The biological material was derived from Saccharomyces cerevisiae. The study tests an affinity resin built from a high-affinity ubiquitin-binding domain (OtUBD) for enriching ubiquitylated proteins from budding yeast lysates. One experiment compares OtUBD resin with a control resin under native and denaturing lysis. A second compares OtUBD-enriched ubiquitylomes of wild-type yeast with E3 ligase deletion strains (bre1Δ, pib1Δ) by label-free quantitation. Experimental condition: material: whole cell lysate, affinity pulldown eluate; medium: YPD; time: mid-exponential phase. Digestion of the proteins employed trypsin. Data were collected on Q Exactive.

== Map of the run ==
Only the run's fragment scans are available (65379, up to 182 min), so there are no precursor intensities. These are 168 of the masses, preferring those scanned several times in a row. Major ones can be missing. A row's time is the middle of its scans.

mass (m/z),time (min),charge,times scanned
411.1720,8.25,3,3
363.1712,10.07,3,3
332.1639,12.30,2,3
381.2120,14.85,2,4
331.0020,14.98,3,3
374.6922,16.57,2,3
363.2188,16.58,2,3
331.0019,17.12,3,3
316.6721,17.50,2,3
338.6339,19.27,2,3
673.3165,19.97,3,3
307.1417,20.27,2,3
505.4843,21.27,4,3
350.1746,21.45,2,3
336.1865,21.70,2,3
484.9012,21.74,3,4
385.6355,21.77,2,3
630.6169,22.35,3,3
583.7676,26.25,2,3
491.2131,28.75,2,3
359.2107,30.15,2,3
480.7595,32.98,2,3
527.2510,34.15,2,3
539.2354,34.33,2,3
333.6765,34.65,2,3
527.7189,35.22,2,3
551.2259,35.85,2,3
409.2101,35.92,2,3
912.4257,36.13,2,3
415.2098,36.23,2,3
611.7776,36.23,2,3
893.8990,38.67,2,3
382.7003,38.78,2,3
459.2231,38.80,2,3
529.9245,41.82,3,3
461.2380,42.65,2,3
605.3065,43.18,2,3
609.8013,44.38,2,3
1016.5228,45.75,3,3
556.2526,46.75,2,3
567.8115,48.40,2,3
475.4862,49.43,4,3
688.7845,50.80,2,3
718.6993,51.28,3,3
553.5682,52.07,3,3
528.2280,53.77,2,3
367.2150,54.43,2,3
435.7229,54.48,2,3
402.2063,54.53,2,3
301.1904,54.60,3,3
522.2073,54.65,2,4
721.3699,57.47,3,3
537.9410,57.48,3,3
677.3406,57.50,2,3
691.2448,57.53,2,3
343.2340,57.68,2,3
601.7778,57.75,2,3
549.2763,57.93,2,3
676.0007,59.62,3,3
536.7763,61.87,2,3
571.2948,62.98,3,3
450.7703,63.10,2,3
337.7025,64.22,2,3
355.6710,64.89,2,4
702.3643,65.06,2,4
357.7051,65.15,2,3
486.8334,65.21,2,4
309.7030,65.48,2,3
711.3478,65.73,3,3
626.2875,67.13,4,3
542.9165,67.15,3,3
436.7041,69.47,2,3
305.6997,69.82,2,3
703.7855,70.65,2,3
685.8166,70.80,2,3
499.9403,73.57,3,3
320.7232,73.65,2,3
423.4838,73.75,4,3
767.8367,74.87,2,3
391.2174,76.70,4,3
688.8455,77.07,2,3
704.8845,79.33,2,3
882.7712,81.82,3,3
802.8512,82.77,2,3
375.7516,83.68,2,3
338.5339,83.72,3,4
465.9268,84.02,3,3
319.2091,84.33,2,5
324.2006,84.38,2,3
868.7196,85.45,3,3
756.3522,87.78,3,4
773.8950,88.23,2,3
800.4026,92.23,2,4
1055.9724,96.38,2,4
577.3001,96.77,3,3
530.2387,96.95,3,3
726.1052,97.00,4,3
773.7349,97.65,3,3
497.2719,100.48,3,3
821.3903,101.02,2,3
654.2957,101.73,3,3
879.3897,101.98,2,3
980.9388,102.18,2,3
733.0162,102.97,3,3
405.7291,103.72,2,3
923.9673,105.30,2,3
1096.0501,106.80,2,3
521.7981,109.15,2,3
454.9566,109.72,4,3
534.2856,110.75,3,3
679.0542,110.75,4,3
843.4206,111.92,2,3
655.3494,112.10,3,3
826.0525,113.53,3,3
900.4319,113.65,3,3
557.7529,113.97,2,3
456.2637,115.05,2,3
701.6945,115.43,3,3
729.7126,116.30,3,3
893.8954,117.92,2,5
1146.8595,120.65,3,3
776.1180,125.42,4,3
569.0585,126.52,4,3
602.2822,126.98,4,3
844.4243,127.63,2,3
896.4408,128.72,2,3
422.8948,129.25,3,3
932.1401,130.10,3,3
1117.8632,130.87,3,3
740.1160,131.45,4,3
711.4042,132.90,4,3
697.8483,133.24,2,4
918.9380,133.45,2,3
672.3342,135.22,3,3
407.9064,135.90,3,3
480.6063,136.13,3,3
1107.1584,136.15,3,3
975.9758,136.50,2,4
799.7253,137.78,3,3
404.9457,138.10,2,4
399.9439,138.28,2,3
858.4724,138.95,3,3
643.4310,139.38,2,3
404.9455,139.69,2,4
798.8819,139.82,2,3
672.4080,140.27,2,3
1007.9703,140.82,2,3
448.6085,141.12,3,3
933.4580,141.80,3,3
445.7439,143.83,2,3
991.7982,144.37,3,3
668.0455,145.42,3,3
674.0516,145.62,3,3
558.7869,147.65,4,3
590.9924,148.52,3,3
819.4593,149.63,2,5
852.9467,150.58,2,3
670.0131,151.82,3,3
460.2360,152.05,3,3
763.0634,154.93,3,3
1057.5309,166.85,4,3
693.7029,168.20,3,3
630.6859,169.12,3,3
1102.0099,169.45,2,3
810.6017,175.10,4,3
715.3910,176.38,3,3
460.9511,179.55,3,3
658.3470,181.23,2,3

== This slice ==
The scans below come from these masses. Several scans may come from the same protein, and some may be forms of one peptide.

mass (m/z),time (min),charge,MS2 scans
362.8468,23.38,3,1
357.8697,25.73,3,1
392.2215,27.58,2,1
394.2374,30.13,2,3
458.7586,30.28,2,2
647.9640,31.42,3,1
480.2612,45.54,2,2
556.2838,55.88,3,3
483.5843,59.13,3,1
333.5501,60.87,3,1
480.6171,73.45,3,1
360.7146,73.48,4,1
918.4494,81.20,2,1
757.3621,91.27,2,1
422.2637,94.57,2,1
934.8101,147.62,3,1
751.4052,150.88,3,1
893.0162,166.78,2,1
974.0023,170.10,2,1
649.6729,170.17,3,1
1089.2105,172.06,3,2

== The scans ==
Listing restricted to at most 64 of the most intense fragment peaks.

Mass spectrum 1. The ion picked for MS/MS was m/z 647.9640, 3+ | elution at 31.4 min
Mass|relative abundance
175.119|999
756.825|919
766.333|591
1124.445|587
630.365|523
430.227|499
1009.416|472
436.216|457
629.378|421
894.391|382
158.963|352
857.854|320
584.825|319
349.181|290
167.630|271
Best candidate: KVSDPYKDDQSNESSSR (firm)
Marked peaks: [(175.119, "y1"), (349.181, "y3"), (430.227, "b4"), (436.216, "y4"), (756.825, "y13 2+"), (766.333, "y7"), (857.854, "y15 2+"), (894.391, "y8"), (1009.416, "y9"), (1124.445, "y10")]

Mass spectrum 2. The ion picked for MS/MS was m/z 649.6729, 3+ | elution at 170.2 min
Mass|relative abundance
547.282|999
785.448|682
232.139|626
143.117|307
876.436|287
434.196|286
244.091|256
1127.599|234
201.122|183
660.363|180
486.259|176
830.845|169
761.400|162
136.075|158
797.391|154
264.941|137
Best candidate: STIGNSLVDALDTLISDGR (good)
Marked peaks: [(201.122, "SL internal"), (232.139, "y2"), (434.196, "y4"), (486.259, "y9-H2O 2+"), (547.282, "y5"), (660.363, "y6"), (876.436, "y8")]

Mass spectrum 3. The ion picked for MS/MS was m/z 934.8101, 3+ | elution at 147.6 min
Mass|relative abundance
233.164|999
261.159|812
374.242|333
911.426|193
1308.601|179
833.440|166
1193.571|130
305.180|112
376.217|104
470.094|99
Best candidate: FILIGDVHEM(ox)PILDM(ox)NVNEITASAK (good)
Marked peaks: [(233.164, "a2"), (261.159, "b2"), (305.180, "y3"), (374.242, "b3"), (376.217, "y4"), (833.440, "y8"), (1193.571, "y11"), (1308.601, "y12")]

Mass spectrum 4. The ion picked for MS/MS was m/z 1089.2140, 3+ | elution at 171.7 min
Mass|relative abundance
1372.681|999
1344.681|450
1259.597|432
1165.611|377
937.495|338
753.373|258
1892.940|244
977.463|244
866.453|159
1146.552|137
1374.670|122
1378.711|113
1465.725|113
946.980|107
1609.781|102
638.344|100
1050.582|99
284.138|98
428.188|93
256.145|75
Best candidate: none found

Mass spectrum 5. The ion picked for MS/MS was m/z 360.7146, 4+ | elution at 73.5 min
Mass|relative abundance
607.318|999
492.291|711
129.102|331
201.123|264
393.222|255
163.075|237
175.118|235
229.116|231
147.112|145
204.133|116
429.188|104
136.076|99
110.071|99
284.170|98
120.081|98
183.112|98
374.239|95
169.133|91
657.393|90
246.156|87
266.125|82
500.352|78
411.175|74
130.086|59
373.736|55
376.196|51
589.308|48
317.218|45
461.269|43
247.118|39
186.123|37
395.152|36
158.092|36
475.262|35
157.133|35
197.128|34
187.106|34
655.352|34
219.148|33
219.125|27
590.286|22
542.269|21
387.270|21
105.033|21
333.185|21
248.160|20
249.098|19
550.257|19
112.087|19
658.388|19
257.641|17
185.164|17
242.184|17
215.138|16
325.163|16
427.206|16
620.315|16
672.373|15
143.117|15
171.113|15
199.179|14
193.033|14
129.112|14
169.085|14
Best candidate: HQYILKPVSGLGK (firm)
Marked peaks: [(110.071, "immonium H"), (129.102, "y1-H2O"), (130.086, "y1-NH3"), (136.076, "immonium Y"), (147.112, "y1"), (186.123, "y2-H2O"), (187.106, "y2-NH3"), (204.133, "y2"), (249.098, "b2-NH3"), (266.125, "b2"), (317.218, "y3"), (374.239, "y4"), (411.175, "b3-H2O"), (429.188, "b3"), (461.269, "y5"), (542.269, "b4"), (655.352, "b5"), (657.393, "y7")]

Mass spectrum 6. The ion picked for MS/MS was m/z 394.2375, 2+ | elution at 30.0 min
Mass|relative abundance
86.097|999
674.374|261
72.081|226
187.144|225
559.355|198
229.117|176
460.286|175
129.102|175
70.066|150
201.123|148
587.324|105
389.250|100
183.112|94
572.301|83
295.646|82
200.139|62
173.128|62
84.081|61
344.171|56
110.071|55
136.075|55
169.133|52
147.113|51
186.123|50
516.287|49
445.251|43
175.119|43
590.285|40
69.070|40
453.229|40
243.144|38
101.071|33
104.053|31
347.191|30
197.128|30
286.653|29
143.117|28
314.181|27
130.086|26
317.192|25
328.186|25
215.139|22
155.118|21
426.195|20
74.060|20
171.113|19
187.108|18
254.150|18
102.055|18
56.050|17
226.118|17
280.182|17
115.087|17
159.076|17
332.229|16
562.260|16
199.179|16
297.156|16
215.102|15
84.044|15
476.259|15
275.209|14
Best candidate: IDVAGGKK (firm)
Marked peaks: [(72.081, "immonium V"), (84.081, "immonium K-NH3"), (86.097, "immonium L/I"), (129.102, "y1-H2O"), (130.086, "y1-NH3"), (143.117, "VA-CO internal"), (147.113, "y1"), (171.113, "VA internal"), (186.123, "GK internal"), (187.108, "DV-CO internal"), (201.123, "a2"), (215.102, "DV internal"), (229.117, "b2"), (243.144, "GGK internal"), (275.209, "y2"), (280.182, "y6 2+"), (314.181, "AGGK internal"), (328.186, "b3"), (332.229, "y3"), (389.250, "y4"), (460.286, "y5"), (559.355, "y6")]

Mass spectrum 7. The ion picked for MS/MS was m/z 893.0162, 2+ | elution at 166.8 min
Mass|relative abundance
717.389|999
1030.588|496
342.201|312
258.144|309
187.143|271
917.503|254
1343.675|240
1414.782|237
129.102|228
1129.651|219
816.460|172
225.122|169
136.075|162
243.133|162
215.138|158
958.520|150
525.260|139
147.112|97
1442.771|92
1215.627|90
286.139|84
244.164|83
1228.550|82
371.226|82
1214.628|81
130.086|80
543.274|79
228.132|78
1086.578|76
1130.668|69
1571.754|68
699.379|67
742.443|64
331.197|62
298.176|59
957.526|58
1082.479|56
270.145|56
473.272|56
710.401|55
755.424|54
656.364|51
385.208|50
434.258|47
Best candidate: SGILGDLVLTVPWSSLK (good)
Marked peaks: [(129.102, "y1-H2O"), (130.086, "y1-NH3"), (147.112, "y1"), (187.143, "LT-CO internal"), (215.138, "LT internal"), (258.144, "b3"), (286.139, "LGD internal"), (298.176, "TVP internal"), (371.226, "b4"), (385.208, "GDLV internal"), (434.258, "y4"), (525.260, "b6-H2O"), (543.274, "b6"), (656.364, "b7"), (699.379, "y6-H2O"), (717.389, "y6"), (755.424, "b8"), (816.460, "y7"), (917.503, "y8"), (1030.588, "y9"), (1129.651, "y10"), (1414.782, "y13")]

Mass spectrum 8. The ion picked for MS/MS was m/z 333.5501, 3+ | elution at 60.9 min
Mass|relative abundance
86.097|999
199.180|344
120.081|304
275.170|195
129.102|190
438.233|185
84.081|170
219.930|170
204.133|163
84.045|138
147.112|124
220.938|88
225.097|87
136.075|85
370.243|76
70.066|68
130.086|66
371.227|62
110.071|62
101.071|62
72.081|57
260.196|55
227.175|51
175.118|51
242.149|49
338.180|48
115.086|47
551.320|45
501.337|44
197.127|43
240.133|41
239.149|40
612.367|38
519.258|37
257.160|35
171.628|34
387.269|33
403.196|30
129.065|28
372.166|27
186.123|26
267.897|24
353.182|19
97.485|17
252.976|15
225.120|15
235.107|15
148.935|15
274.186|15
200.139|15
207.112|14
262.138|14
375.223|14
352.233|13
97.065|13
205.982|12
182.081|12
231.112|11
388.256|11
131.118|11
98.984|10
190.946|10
Best candidate: KQIQLQLK (firm)
Marked peaks: [(84.045, "immonium Q-NH3"), (84.081, "immonium K-NH3"), (86.097, "immonium L/I"), (101.071, "immonium Q"), (120.081, "b2-H2O 2+"), (129.102, "y1-H2O"), (130.086, "y1-NH3"), (147.112, "y1"), (239.149, "b2-H2O"), (240.133, "b2-NH3"), (257.160, "b2"), (260.196, "y2"), (352.233, "b3-H2O"), (370.243, "b3"), (371.227, "y3-NH3"), (388.256, "y3"), (501.337, "y4"), (612.367, "y5-NH3")]

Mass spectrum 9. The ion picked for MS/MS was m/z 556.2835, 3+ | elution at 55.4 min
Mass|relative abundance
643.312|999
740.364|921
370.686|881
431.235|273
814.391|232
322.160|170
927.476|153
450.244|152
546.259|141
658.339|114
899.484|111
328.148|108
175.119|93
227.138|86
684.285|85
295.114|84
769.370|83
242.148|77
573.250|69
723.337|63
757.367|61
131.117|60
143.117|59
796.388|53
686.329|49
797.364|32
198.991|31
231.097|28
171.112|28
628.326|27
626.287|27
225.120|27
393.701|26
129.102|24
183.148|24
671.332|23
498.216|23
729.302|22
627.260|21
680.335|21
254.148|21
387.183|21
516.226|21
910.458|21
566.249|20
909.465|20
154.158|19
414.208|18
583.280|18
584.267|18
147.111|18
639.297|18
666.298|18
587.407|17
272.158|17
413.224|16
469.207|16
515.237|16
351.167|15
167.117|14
Best candidate: unknown

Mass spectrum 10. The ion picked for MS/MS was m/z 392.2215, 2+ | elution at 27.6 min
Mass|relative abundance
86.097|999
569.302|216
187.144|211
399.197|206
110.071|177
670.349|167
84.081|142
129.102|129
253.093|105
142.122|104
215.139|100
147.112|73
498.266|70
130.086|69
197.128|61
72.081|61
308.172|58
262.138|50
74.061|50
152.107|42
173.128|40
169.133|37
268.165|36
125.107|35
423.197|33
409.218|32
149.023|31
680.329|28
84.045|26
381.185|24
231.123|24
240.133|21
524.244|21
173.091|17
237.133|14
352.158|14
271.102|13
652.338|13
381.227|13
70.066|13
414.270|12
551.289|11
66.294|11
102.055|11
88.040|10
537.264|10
Best candidate: LTAVHDK (firm)
Marked peaks: [(72.081, "immonium V"), (74.061, "immonium T"), (84.081, "immonium K-NH3"), (86.097, "immonium L/I"), (88.040, "immonium D"), (110.071, "immonium H"), (129.102, "y1-H2O"), (130.086, "y1-NH3"), (147.112, "y1"), (173.091, "TA internal"), (187.144, "a2"), (197.128, "b2-H2O"), (215.139, "b2"), (237.133, "VH internal"), (253.093, "HD internal"), (262.138, "y2"), (268.165, "b3-H2O"), (308.172, "AVH internal"), (352.158, "VHD internal"), (381.185, "y3-H2O"), (399.197, "y3"), (409.218, "TAVH internal"), (423.197, "AVHD internal"), (498.266, "y4"), (551.289, "y5-H2O"), (569.302, "y5"), (652.338, "y6-H2O"), (670.349, "y6")]

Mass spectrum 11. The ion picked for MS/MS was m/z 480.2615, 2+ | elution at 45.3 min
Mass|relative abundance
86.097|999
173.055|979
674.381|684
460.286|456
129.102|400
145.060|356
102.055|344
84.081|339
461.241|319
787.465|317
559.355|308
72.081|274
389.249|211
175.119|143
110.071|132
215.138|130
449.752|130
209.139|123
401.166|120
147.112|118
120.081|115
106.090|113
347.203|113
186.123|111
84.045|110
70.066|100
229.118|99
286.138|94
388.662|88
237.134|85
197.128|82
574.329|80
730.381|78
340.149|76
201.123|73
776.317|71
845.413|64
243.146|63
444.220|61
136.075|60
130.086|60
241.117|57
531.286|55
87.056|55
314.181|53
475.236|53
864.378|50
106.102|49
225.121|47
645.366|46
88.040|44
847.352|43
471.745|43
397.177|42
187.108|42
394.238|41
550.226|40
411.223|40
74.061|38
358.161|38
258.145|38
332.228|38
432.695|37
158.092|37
Relative to scan 6, this peptide measures about 172.05 Da heavier. Shared peaks include scan 6's y1, y3, y4, y5 and y6. Shifted by that mass: scan 6's b2 to 401.166 (b3 here).
Best candidate: (carb)-EIDVAGGKK (good)
Marked peaks: [(72.081, "immonium V"), (84.045, "immonium E-H2O"), (84.081, "immonium K-NH3"), (86.097, "immonium L/I"), (88.040, "immonium D"), (102.055, "immonium E"), (129.102, "y1-H2O"), (130.086, "y1-NH3"), (145.060, "a1"), (147.112, "y1"), (173.055, "b1"), (186.123, "GK internal"), (201.123, "ID-CO internal"), (229.118, "ID internal"), (243.146, "GGK internal"), (258.145, "a2"), (286.138, "b2"), (314.181, "AGGK internal"), (332.228, "y3"), (389.249, "y4"), (394.238, "y8 2+"), (401.166, "b3"), (460.286, "y5"), (471.745, "prec-NH3 2+"), (559.355, "y6"), (674.381, "y7"), (787.465, "y8")]

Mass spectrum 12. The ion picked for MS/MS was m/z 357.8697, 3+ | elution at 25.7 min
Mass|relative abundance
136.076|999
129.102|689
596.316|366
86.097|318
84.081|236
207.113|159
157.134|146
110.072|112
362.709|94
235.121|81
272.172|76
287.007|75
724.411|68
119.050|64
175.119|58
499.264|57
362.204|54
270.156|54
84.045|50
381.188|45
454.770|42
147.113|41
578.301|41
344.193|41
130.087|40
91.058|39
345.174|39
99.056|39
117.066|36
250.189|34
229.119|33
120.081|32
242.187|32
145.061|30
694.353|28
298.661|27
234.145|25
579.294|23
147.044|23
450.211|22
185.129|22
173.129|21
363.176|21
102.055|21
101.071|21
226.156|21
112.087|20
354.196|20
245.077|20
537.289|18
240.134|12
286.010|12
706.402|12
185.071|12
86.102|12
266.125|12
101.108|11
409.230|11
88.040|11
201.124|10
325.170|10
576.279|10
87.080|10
Best candidate: YAIKPHQSK (firm)
Marked peaks: [(84.045, "immonium Q-NH3"), (84.081, "immonium K-NH3"), (86.097, "immonium L/I"), (101.071, "immonium Q"), (101.108, "immonium K"), (110.072, "immonium H"), (129.102, "y1-H2O"), (130.087, "y1-NH3"), (136.076, "immonium Y"), (147.113, "y1"), (157.134, "AI-CO internal"), (185.129, "AI internal"), (207.113, "a2"), (226.156, "KP internal"), (234.145, "y2"), (235.121, "PH internal"), (242.187, "IK internal"), (266.125, "HQ internal"), (298.661, "y5 2+"), (344.193, "y3-H2O"), (345.174, "y3-NH3"), (354.196, "y6-NH3 2+"), (362.204, "y3"), (362.709, "y6 2+"), (363.176, "PHQ internal"), (450.211, "PHQS internal"), (454.770, "y8 2+"), (499.264, "y4"), (578.301, "y5-H2O"), (579.294, "y5-NH3"), (596.316, "y5"), (706.402, "y6-H2O"), (724.411, "y6")]

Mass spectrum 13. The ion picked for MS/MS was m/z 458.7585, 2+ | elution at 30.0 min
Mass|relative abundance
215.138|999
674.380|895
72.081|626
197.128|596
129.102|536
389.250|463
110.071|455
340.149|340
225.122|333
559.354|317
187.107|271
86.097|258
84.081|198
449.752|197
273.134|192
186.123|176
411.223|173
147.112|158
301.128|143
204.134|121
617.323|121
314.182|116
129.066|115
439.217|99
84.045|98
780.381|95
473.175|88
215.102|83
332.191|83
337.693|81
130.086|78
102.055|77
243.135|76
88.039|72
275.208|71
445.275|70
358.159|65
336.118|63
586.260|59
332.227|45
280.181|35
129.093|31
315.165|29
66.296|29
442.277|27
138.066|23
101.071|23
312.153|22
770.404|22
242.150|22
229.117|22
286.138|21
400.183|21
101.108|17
Against scan 11, this peptide measures about 43.01 Da lighter. The peaks in common include that scan's y1, y3, y4, y6 and y7. Shifted by that mass: that scan's b2 to 243.135, b3 to 358.159.
Best candidate: EIDVAGGKK (firm)
Marked peaks: [(72.081, "immonium V"), (84.045, "immonium E-H2O"), (84.081, "immonium K-NH3"), (86.097, "immonium L/I"), (88.039, "immonium D"), (101.071, "AG-CO internal"), (101.108, "immonium K"), (102.055, "a1"), (129.066, "AG internal"), (129.102, "y1-H2O"), (130.086, "y1-NH3"), (147.112, "y1"), (186.123, "GK internal"), (187.107, "DV-CO internal"), (215.102, "DV internal"), (215.138, "a2"), (225.122, "b2-H2O"), (229.117, "ID internal"), (243.135, "b2"), (275.208, "y2"), (280.181, "y6 2+"), (286.138, "DVA internal"), (314.182, "AGGK internal"), (332.227, "y3"), (337.693, "y7 2+"), (340.149, "b3-H2O"), (358.159, "b3"), (389.250, "y4"), (439.217, "b4-H2O"), (449.752, "prec-H2O 2+"), (559.354, "y6"), (674.380, "y7"), (770.404, "b8")]

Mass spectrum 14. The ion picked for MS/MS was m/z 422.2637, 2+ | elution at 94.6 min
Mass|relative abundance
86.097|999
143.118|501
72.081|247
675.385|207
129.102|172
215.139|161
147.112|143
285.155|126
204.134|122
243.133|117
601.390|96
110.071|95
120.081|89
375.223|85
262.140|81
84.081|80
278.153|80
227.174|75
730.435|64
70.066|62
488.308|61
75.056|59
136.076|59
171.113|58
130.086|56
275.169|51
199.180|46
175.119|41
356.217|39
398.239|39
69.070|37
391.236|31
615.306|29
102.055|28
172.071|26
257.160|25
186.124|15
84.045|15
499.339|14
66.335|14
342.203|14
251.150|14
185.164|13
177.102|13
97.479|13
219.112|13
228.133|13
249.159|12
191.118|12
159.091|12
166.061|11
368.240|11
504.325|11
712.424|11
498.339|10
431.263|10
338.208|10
Best candidate: IEILLDK (firm)
Marked peaks: [(84.045, "immonium E-H2O"), (84.081, "immonium K-NH3"), (86.097, "immonium L/I"), (102.055, "immonium E"), (129.102, "y1-H2O"), (130.086, "y1-NH3"), (147.112, "y1"), (199.180, "IL-CO internal"), (215.139, "a2"), (227.174, "IL internal"), (243.133, "b2"), (262.140, "y2"), (338.208, "b3-H2O"), (342.203, "LLD internal"), (356.217, "b3"), (375.223, "y3"), (488.308, "y4"), (601.390, "y5"), (712.424, "y6-H2O"), (730.435, "y6")]

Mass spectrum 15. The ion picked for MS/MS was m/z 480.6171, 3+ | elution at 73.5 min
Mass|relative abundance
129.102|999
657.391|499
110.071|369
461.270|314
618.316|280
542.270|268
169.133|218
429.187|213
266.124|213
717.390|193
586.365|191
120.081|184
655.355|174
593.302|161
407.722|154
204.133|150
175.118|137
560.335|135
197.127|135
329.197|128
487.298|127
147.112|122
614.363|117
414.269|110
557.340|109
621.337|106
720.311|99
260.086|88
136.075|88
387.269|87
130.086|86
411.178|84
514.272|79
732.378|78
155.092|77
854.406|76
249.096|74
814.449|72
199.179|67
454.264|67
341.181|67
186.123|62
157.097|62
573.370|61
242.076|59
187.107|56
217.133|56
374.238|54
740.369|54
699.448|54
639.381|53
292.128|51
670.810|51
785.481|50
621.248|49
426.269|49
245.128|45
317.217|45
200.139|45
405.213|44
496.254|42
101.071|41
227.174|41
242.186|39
Same neutral mass as scan 5, at another charge and at about the same time. Recurring here: scan 5's b4, b5, y1, y2, y3, y4, y5 and y7.
Best candidate: HQYILKPVSGLGK (firm)
Marked peaks: [(101.071, "immonium Q"), (110.071, "immonium H"), (129.102, "y1-H2O"), (130.086, "y1-NH3"), (136.075, "immonium Y"), (147.112, "y1"), (186.123, "y2-H2O"), (187.107, "y2-NH3"), (204.133, "y2"), (249.096, "b2-NH3"), (266.124, "b2"), (317.217, "y3"), (329.197, "y7 2+"), (341.181, "PVSG internal"), (374.238, "y4"), (405.213, "QYI internal"), (411.178, "b3-H2O"), (429.187, "b3"), (454.264, "PVSGL internal"), (461.270, "y5"), (514.272, "a4"), (542.270, "b4"), (560.335, "y6"), (639.381, "y7-H2O"), (655.355, "b5"), (657.391, "y7"), (785.481, "y8")]

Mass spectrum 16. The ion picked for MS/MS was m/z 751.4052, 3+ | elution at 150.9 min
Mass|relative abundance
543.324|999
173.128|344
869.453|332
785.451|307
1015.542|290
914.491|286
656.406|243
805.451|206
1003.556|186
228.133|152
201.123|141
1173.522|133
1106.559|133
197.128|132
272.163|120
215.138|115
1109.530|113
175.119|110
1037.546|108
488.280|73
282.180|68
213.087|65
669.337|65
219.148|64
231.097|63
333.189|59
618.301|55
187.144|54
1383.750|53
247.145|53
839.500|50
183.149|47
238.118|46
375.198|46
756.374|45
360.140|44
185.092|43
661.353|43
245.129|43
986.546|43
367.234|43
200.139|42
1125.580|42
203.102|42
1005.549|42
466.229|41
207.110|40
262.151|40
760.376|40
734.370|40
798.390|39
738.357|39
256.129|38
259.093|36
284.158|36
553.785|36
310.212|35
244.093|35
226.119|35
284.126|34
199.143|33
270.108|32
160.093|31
Best candidate: SIAM(ox)LSHIPASLTEELPLASR (firm)
Marked peaks: [(173.128, "a2"), (175.119, "y1"), (187.144, "LT-CO internal"), (197.128, "LT-H2O internal"), (201.123, "b2"), (203.102, "TE-CO internal"), (213.087, "TE-H2O internal"), (215.138, "LT internal"), (231.097, "TE internal"), (238.118, "PAS-H2O internal"), (256.129, "PAS internal"), (259.093, "EE internal"), (262.151, "y2"), (272.163, "b3"), (282.180, "IPA internal"), (333.189, "y3"), (360.140, "TEE internal"), (543.324, "y5"), (553.785, "b11-H2O 2+"), (656.406, "y6"), (734.370, "b14 2+"), (738.357, "b7-H2O"), (756.374, "b7"), (785.451, "y7"), (805.451, "b8-CH4SO"), (869.453, "b8"), (914.491, "y8"), (1015.542, "y9"), (1037.546, "b10"), (1106.559, "b11-H2O"), (1383.750, "y13")]

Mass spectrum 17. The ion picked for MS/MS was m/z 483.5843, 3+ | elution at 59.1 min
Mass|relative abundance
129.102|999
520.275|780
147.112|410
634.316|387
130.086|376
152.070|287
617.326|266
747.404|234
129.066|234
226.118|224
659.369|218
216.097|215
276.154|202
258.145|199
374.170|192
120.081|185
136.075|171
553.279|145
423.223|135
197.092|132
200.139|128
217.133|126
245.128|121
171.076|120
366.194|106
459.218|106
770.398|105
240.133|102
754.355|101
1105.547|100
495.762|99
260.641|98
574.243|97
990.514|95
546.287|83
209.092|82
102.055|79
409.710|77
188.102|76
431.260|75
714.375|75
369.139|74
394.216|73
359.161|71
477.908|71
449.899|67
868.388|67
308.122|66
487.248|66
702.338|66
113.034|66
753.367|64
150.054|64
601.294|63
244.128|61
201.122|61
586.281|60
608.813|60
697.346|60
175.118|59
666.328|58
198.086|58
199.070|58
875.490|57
Best candidate: TNKDDKLNPFEK (firm)
Marked peaks: [(102.055, "immonium E"), (120.081, "immonium F"), (129.102, "y1-H2O"), (130.086, "y1-NH3"), (147.112, "y1"), (188.102, "a2"), (198.086, "b2-H2O"), (199.070, "b2-NH3"), (216.097, "b2"), (217.133, "PF-CO internal"), (244.128, "KD internal"), (245.128, "PF internal"), (258.145, "y2-H2O"), (260.641, "y4 2+"), (276.154, "y2"), (374.170, "PFE internal"), (423.223, "y3"), (449.899, "y11 3+"), (459.218, "b4"), (477.908, "prec-NH3 3+"), (487.248, "y8-NH3 2+"), (495.762, "y8 2+"), (520.275, "y4"), (553.279, "y9 2+"), (574.243, "b5"), (608.813, "y10-NH3 2+"), (617.326, "y10 2+"), (634.316, "y5"), (702.338, "b6"), (747.404, "y6"), (875.490, "y7"), (990.514, "y8"), (1105.547, "y9")]

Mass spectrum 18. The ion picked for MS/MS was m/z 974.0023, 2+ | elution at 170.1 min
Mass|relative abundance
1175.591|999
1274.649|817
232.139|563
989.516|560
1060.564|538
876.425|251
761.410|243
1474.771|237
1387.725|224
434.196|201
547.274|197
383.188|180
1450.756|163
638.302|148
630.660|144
The same neutral mass as scan 2, in a different charge state and at about the same time. Shared peaks include scan 2's y2, y4, y5 and y8.
Best candidate: STIGNSLVDALDTLISDGR (firm)
Marked peaks: [(232.139, "y2"), (434.196, "y4"), (547.274, "y5"), (761.410, "y7"), (876.425, "y8"), (989.516, "y9"), (1060.564, "y10"), (1175.591, "y11"), (1274.649, "y12"), (1387.725, "y13"), (1474.771, "y14")]

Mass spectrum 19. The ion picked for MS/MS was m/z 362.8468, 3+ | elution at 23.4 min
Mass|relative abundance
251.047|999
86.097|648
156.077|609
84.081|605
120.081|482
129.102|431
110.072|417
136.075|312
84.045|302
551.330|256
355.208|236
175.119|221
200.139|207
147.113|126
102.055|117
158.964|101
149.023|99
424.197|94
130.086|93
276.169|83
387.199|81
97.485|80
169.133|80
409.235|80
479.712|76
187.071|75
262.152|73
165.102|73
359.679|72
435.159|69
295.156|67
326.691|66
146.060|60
Best candidate: M(ox)TGETPVAKH (good)
Marked peaks: [(84.045, "immonium E-H2O"), (84.081, "immonium K-NH3"), (102.055, "immonium E"), (110.072, "immonium H"), (156.077, "y1"), (276.169, "y5 2+"), (326.691, "y6 2+"), (355.208, "y3"), (435.159, "b4"), (551.330, "y5")]

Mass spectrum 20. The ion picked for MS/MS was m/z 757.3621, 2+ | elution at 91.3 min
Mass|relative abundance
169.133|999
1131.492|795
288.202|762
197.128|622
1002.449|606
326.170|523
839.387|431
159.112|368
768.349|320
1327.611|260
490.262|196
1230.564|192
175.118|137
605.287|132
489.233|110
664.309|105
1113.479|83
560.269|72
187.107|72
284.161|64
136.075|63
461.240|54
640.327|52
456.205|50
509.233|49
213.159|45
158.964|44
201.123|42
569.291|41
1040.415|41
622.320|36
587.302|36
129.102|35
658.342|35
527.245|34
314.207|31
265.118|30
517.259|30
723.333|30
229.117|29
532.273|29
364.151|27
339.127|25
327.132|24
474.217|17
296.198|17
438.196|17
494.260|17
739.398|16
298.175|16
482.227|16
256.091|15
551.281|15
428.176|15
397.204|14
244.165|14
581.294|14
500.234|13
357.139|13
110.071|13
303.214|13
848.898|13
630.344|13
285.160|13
Best candidate: SVPVEYAYDSDIR (firm)
Marked peaks: [(136.075, "immonium Y"), (159.112, "a2"), (169.133, "VP-CO internal"), (175.118, "y1"), (187.107, "b2"), (197.128, "VP internal"), (201.123, "VE-CO internal"), (229.117, "VE internal"), (284.161, "b3"), (288.202, "y2"), (296.198, "VPV internal"), (326.170, "PVE internal"), (364.151, "EYA internal"), (489.233, "PVEY internal"), (490.262, "y4"), (494.260, "b5-H2O"), (560.269, "PVEYA internal"), (605.287, "y5"), (664.309, "y11 2+"), (723.333, "PVEYAY internal"), (768.349, "y6"), (839.387, "y7"), (1002.449, "y8"), (1113.479, "y9-H2O"), (1131.492, "y9"), (1230.564, "y10"), (1327.611, "y11")]

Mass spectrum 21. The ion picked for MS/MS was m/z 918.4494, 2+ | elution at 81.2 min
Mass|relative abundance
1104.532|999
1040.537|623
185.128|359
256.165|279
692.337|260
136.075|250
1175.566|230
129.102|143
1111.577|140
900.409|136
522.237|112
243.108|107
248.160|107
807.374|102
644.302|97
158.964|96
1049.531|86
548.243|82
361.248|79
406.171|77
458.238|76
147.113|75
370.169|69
Best candidate: LAAYNQAPSIDAVNNM(ox)K (firm)
Marked peaks: [(129.102, "y1-H2O"), (136.075, "immonium Y"), (147.113, "y1"), (185.128, "b2"), (243.108, "NQ internal"), (256.165, "b3"), (406.171, "YNQ internal"), (522.237, "y4"), (644.302, "b6-NH3"), (692.337, "y6"), (1040.537, "y10-CH4SO"), (1104.532, "y10"), (1111.577, "y11-CH4SO"), (1175.566, "y11")]

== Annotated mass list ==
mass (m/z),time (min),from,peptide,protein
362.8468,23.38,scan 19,M(ox)TGETPVAKH,YHM2
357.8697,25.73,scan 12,YAIKPHQSK,VPS13
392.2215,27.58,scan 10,LTAVHDK,RPS7A (or a close relative)
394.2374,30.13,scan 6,IDVAGGKK,RPS7A
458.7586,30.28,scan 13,EIDVAGGKK,RPS7A
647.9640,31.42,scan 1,KVSDPYKDDQSNESSSR,VPS13
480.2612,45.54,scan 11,(carb)-EIDVAGGKK,RPS7A
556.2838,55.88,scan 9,unlabelled,-
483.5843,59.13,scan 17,TNKDDKLNPFEK,YHM2
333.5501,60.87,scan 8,KQIQLQLK,VPS13
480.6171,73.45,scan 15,HQYILKPVSGLGK,VPS13
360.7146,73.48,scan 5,HQYILKPVSGLGK,VPS13
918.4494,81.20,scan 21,LAAYNQAPSIDAVNNM(ox)K,VPS13
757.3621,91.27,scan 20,SVPVEYAYDSDIR,VPS13
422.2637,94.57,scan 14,IEILLDK,VPS13
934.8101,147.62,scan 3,FILIGDVHEM(ox)PILDM(ox)NVNEITASAK,VPS13
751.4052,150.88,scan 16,SIAM(ox)LSHIPASLTEELPLASR,VPS13
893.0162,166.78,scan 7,SGILGDLVLTVPWSSLK,VPS13
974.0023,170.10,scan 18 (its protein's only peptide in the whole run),STIGNSLVDALDTLISDGR,TOA2 (rests on one peptide)
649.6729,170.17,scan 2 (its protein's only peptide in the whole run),STIGNSLVDALDTLISDGR,TOA2 (rests on one peptide)
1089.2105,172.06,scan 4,unlabelled,-

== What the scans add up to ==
- Scans 1, 3, 5, 7, 8, 12, 14, 15, 16, 20 and 21: 10 peptides of Intermembrane lipid transfer protein VPS13 (VPS13, Q07878). These scans cover residues 58-74, 262-274, 871-878, 1198-1214, 1753-1777, 1845-1865, 2013-2034, 2402-2408 and 2443-2459 of its 3144 residues.
- Scans 6, 10, 11 and 13: 3 peptides of Small ribosomal subunit protein eS7A (RPS7A, P26786). These scans cover residues 48-56 and 118-124 of its 190 residues. 1 of the peptides could also come from a close relative.
- Scans 17 and 19: 2 peptides of Citrate/oxoglutarate carrier protein (YHM2, Q04013). These scans cover residues 207-218 and 305-314 of its 314 residues.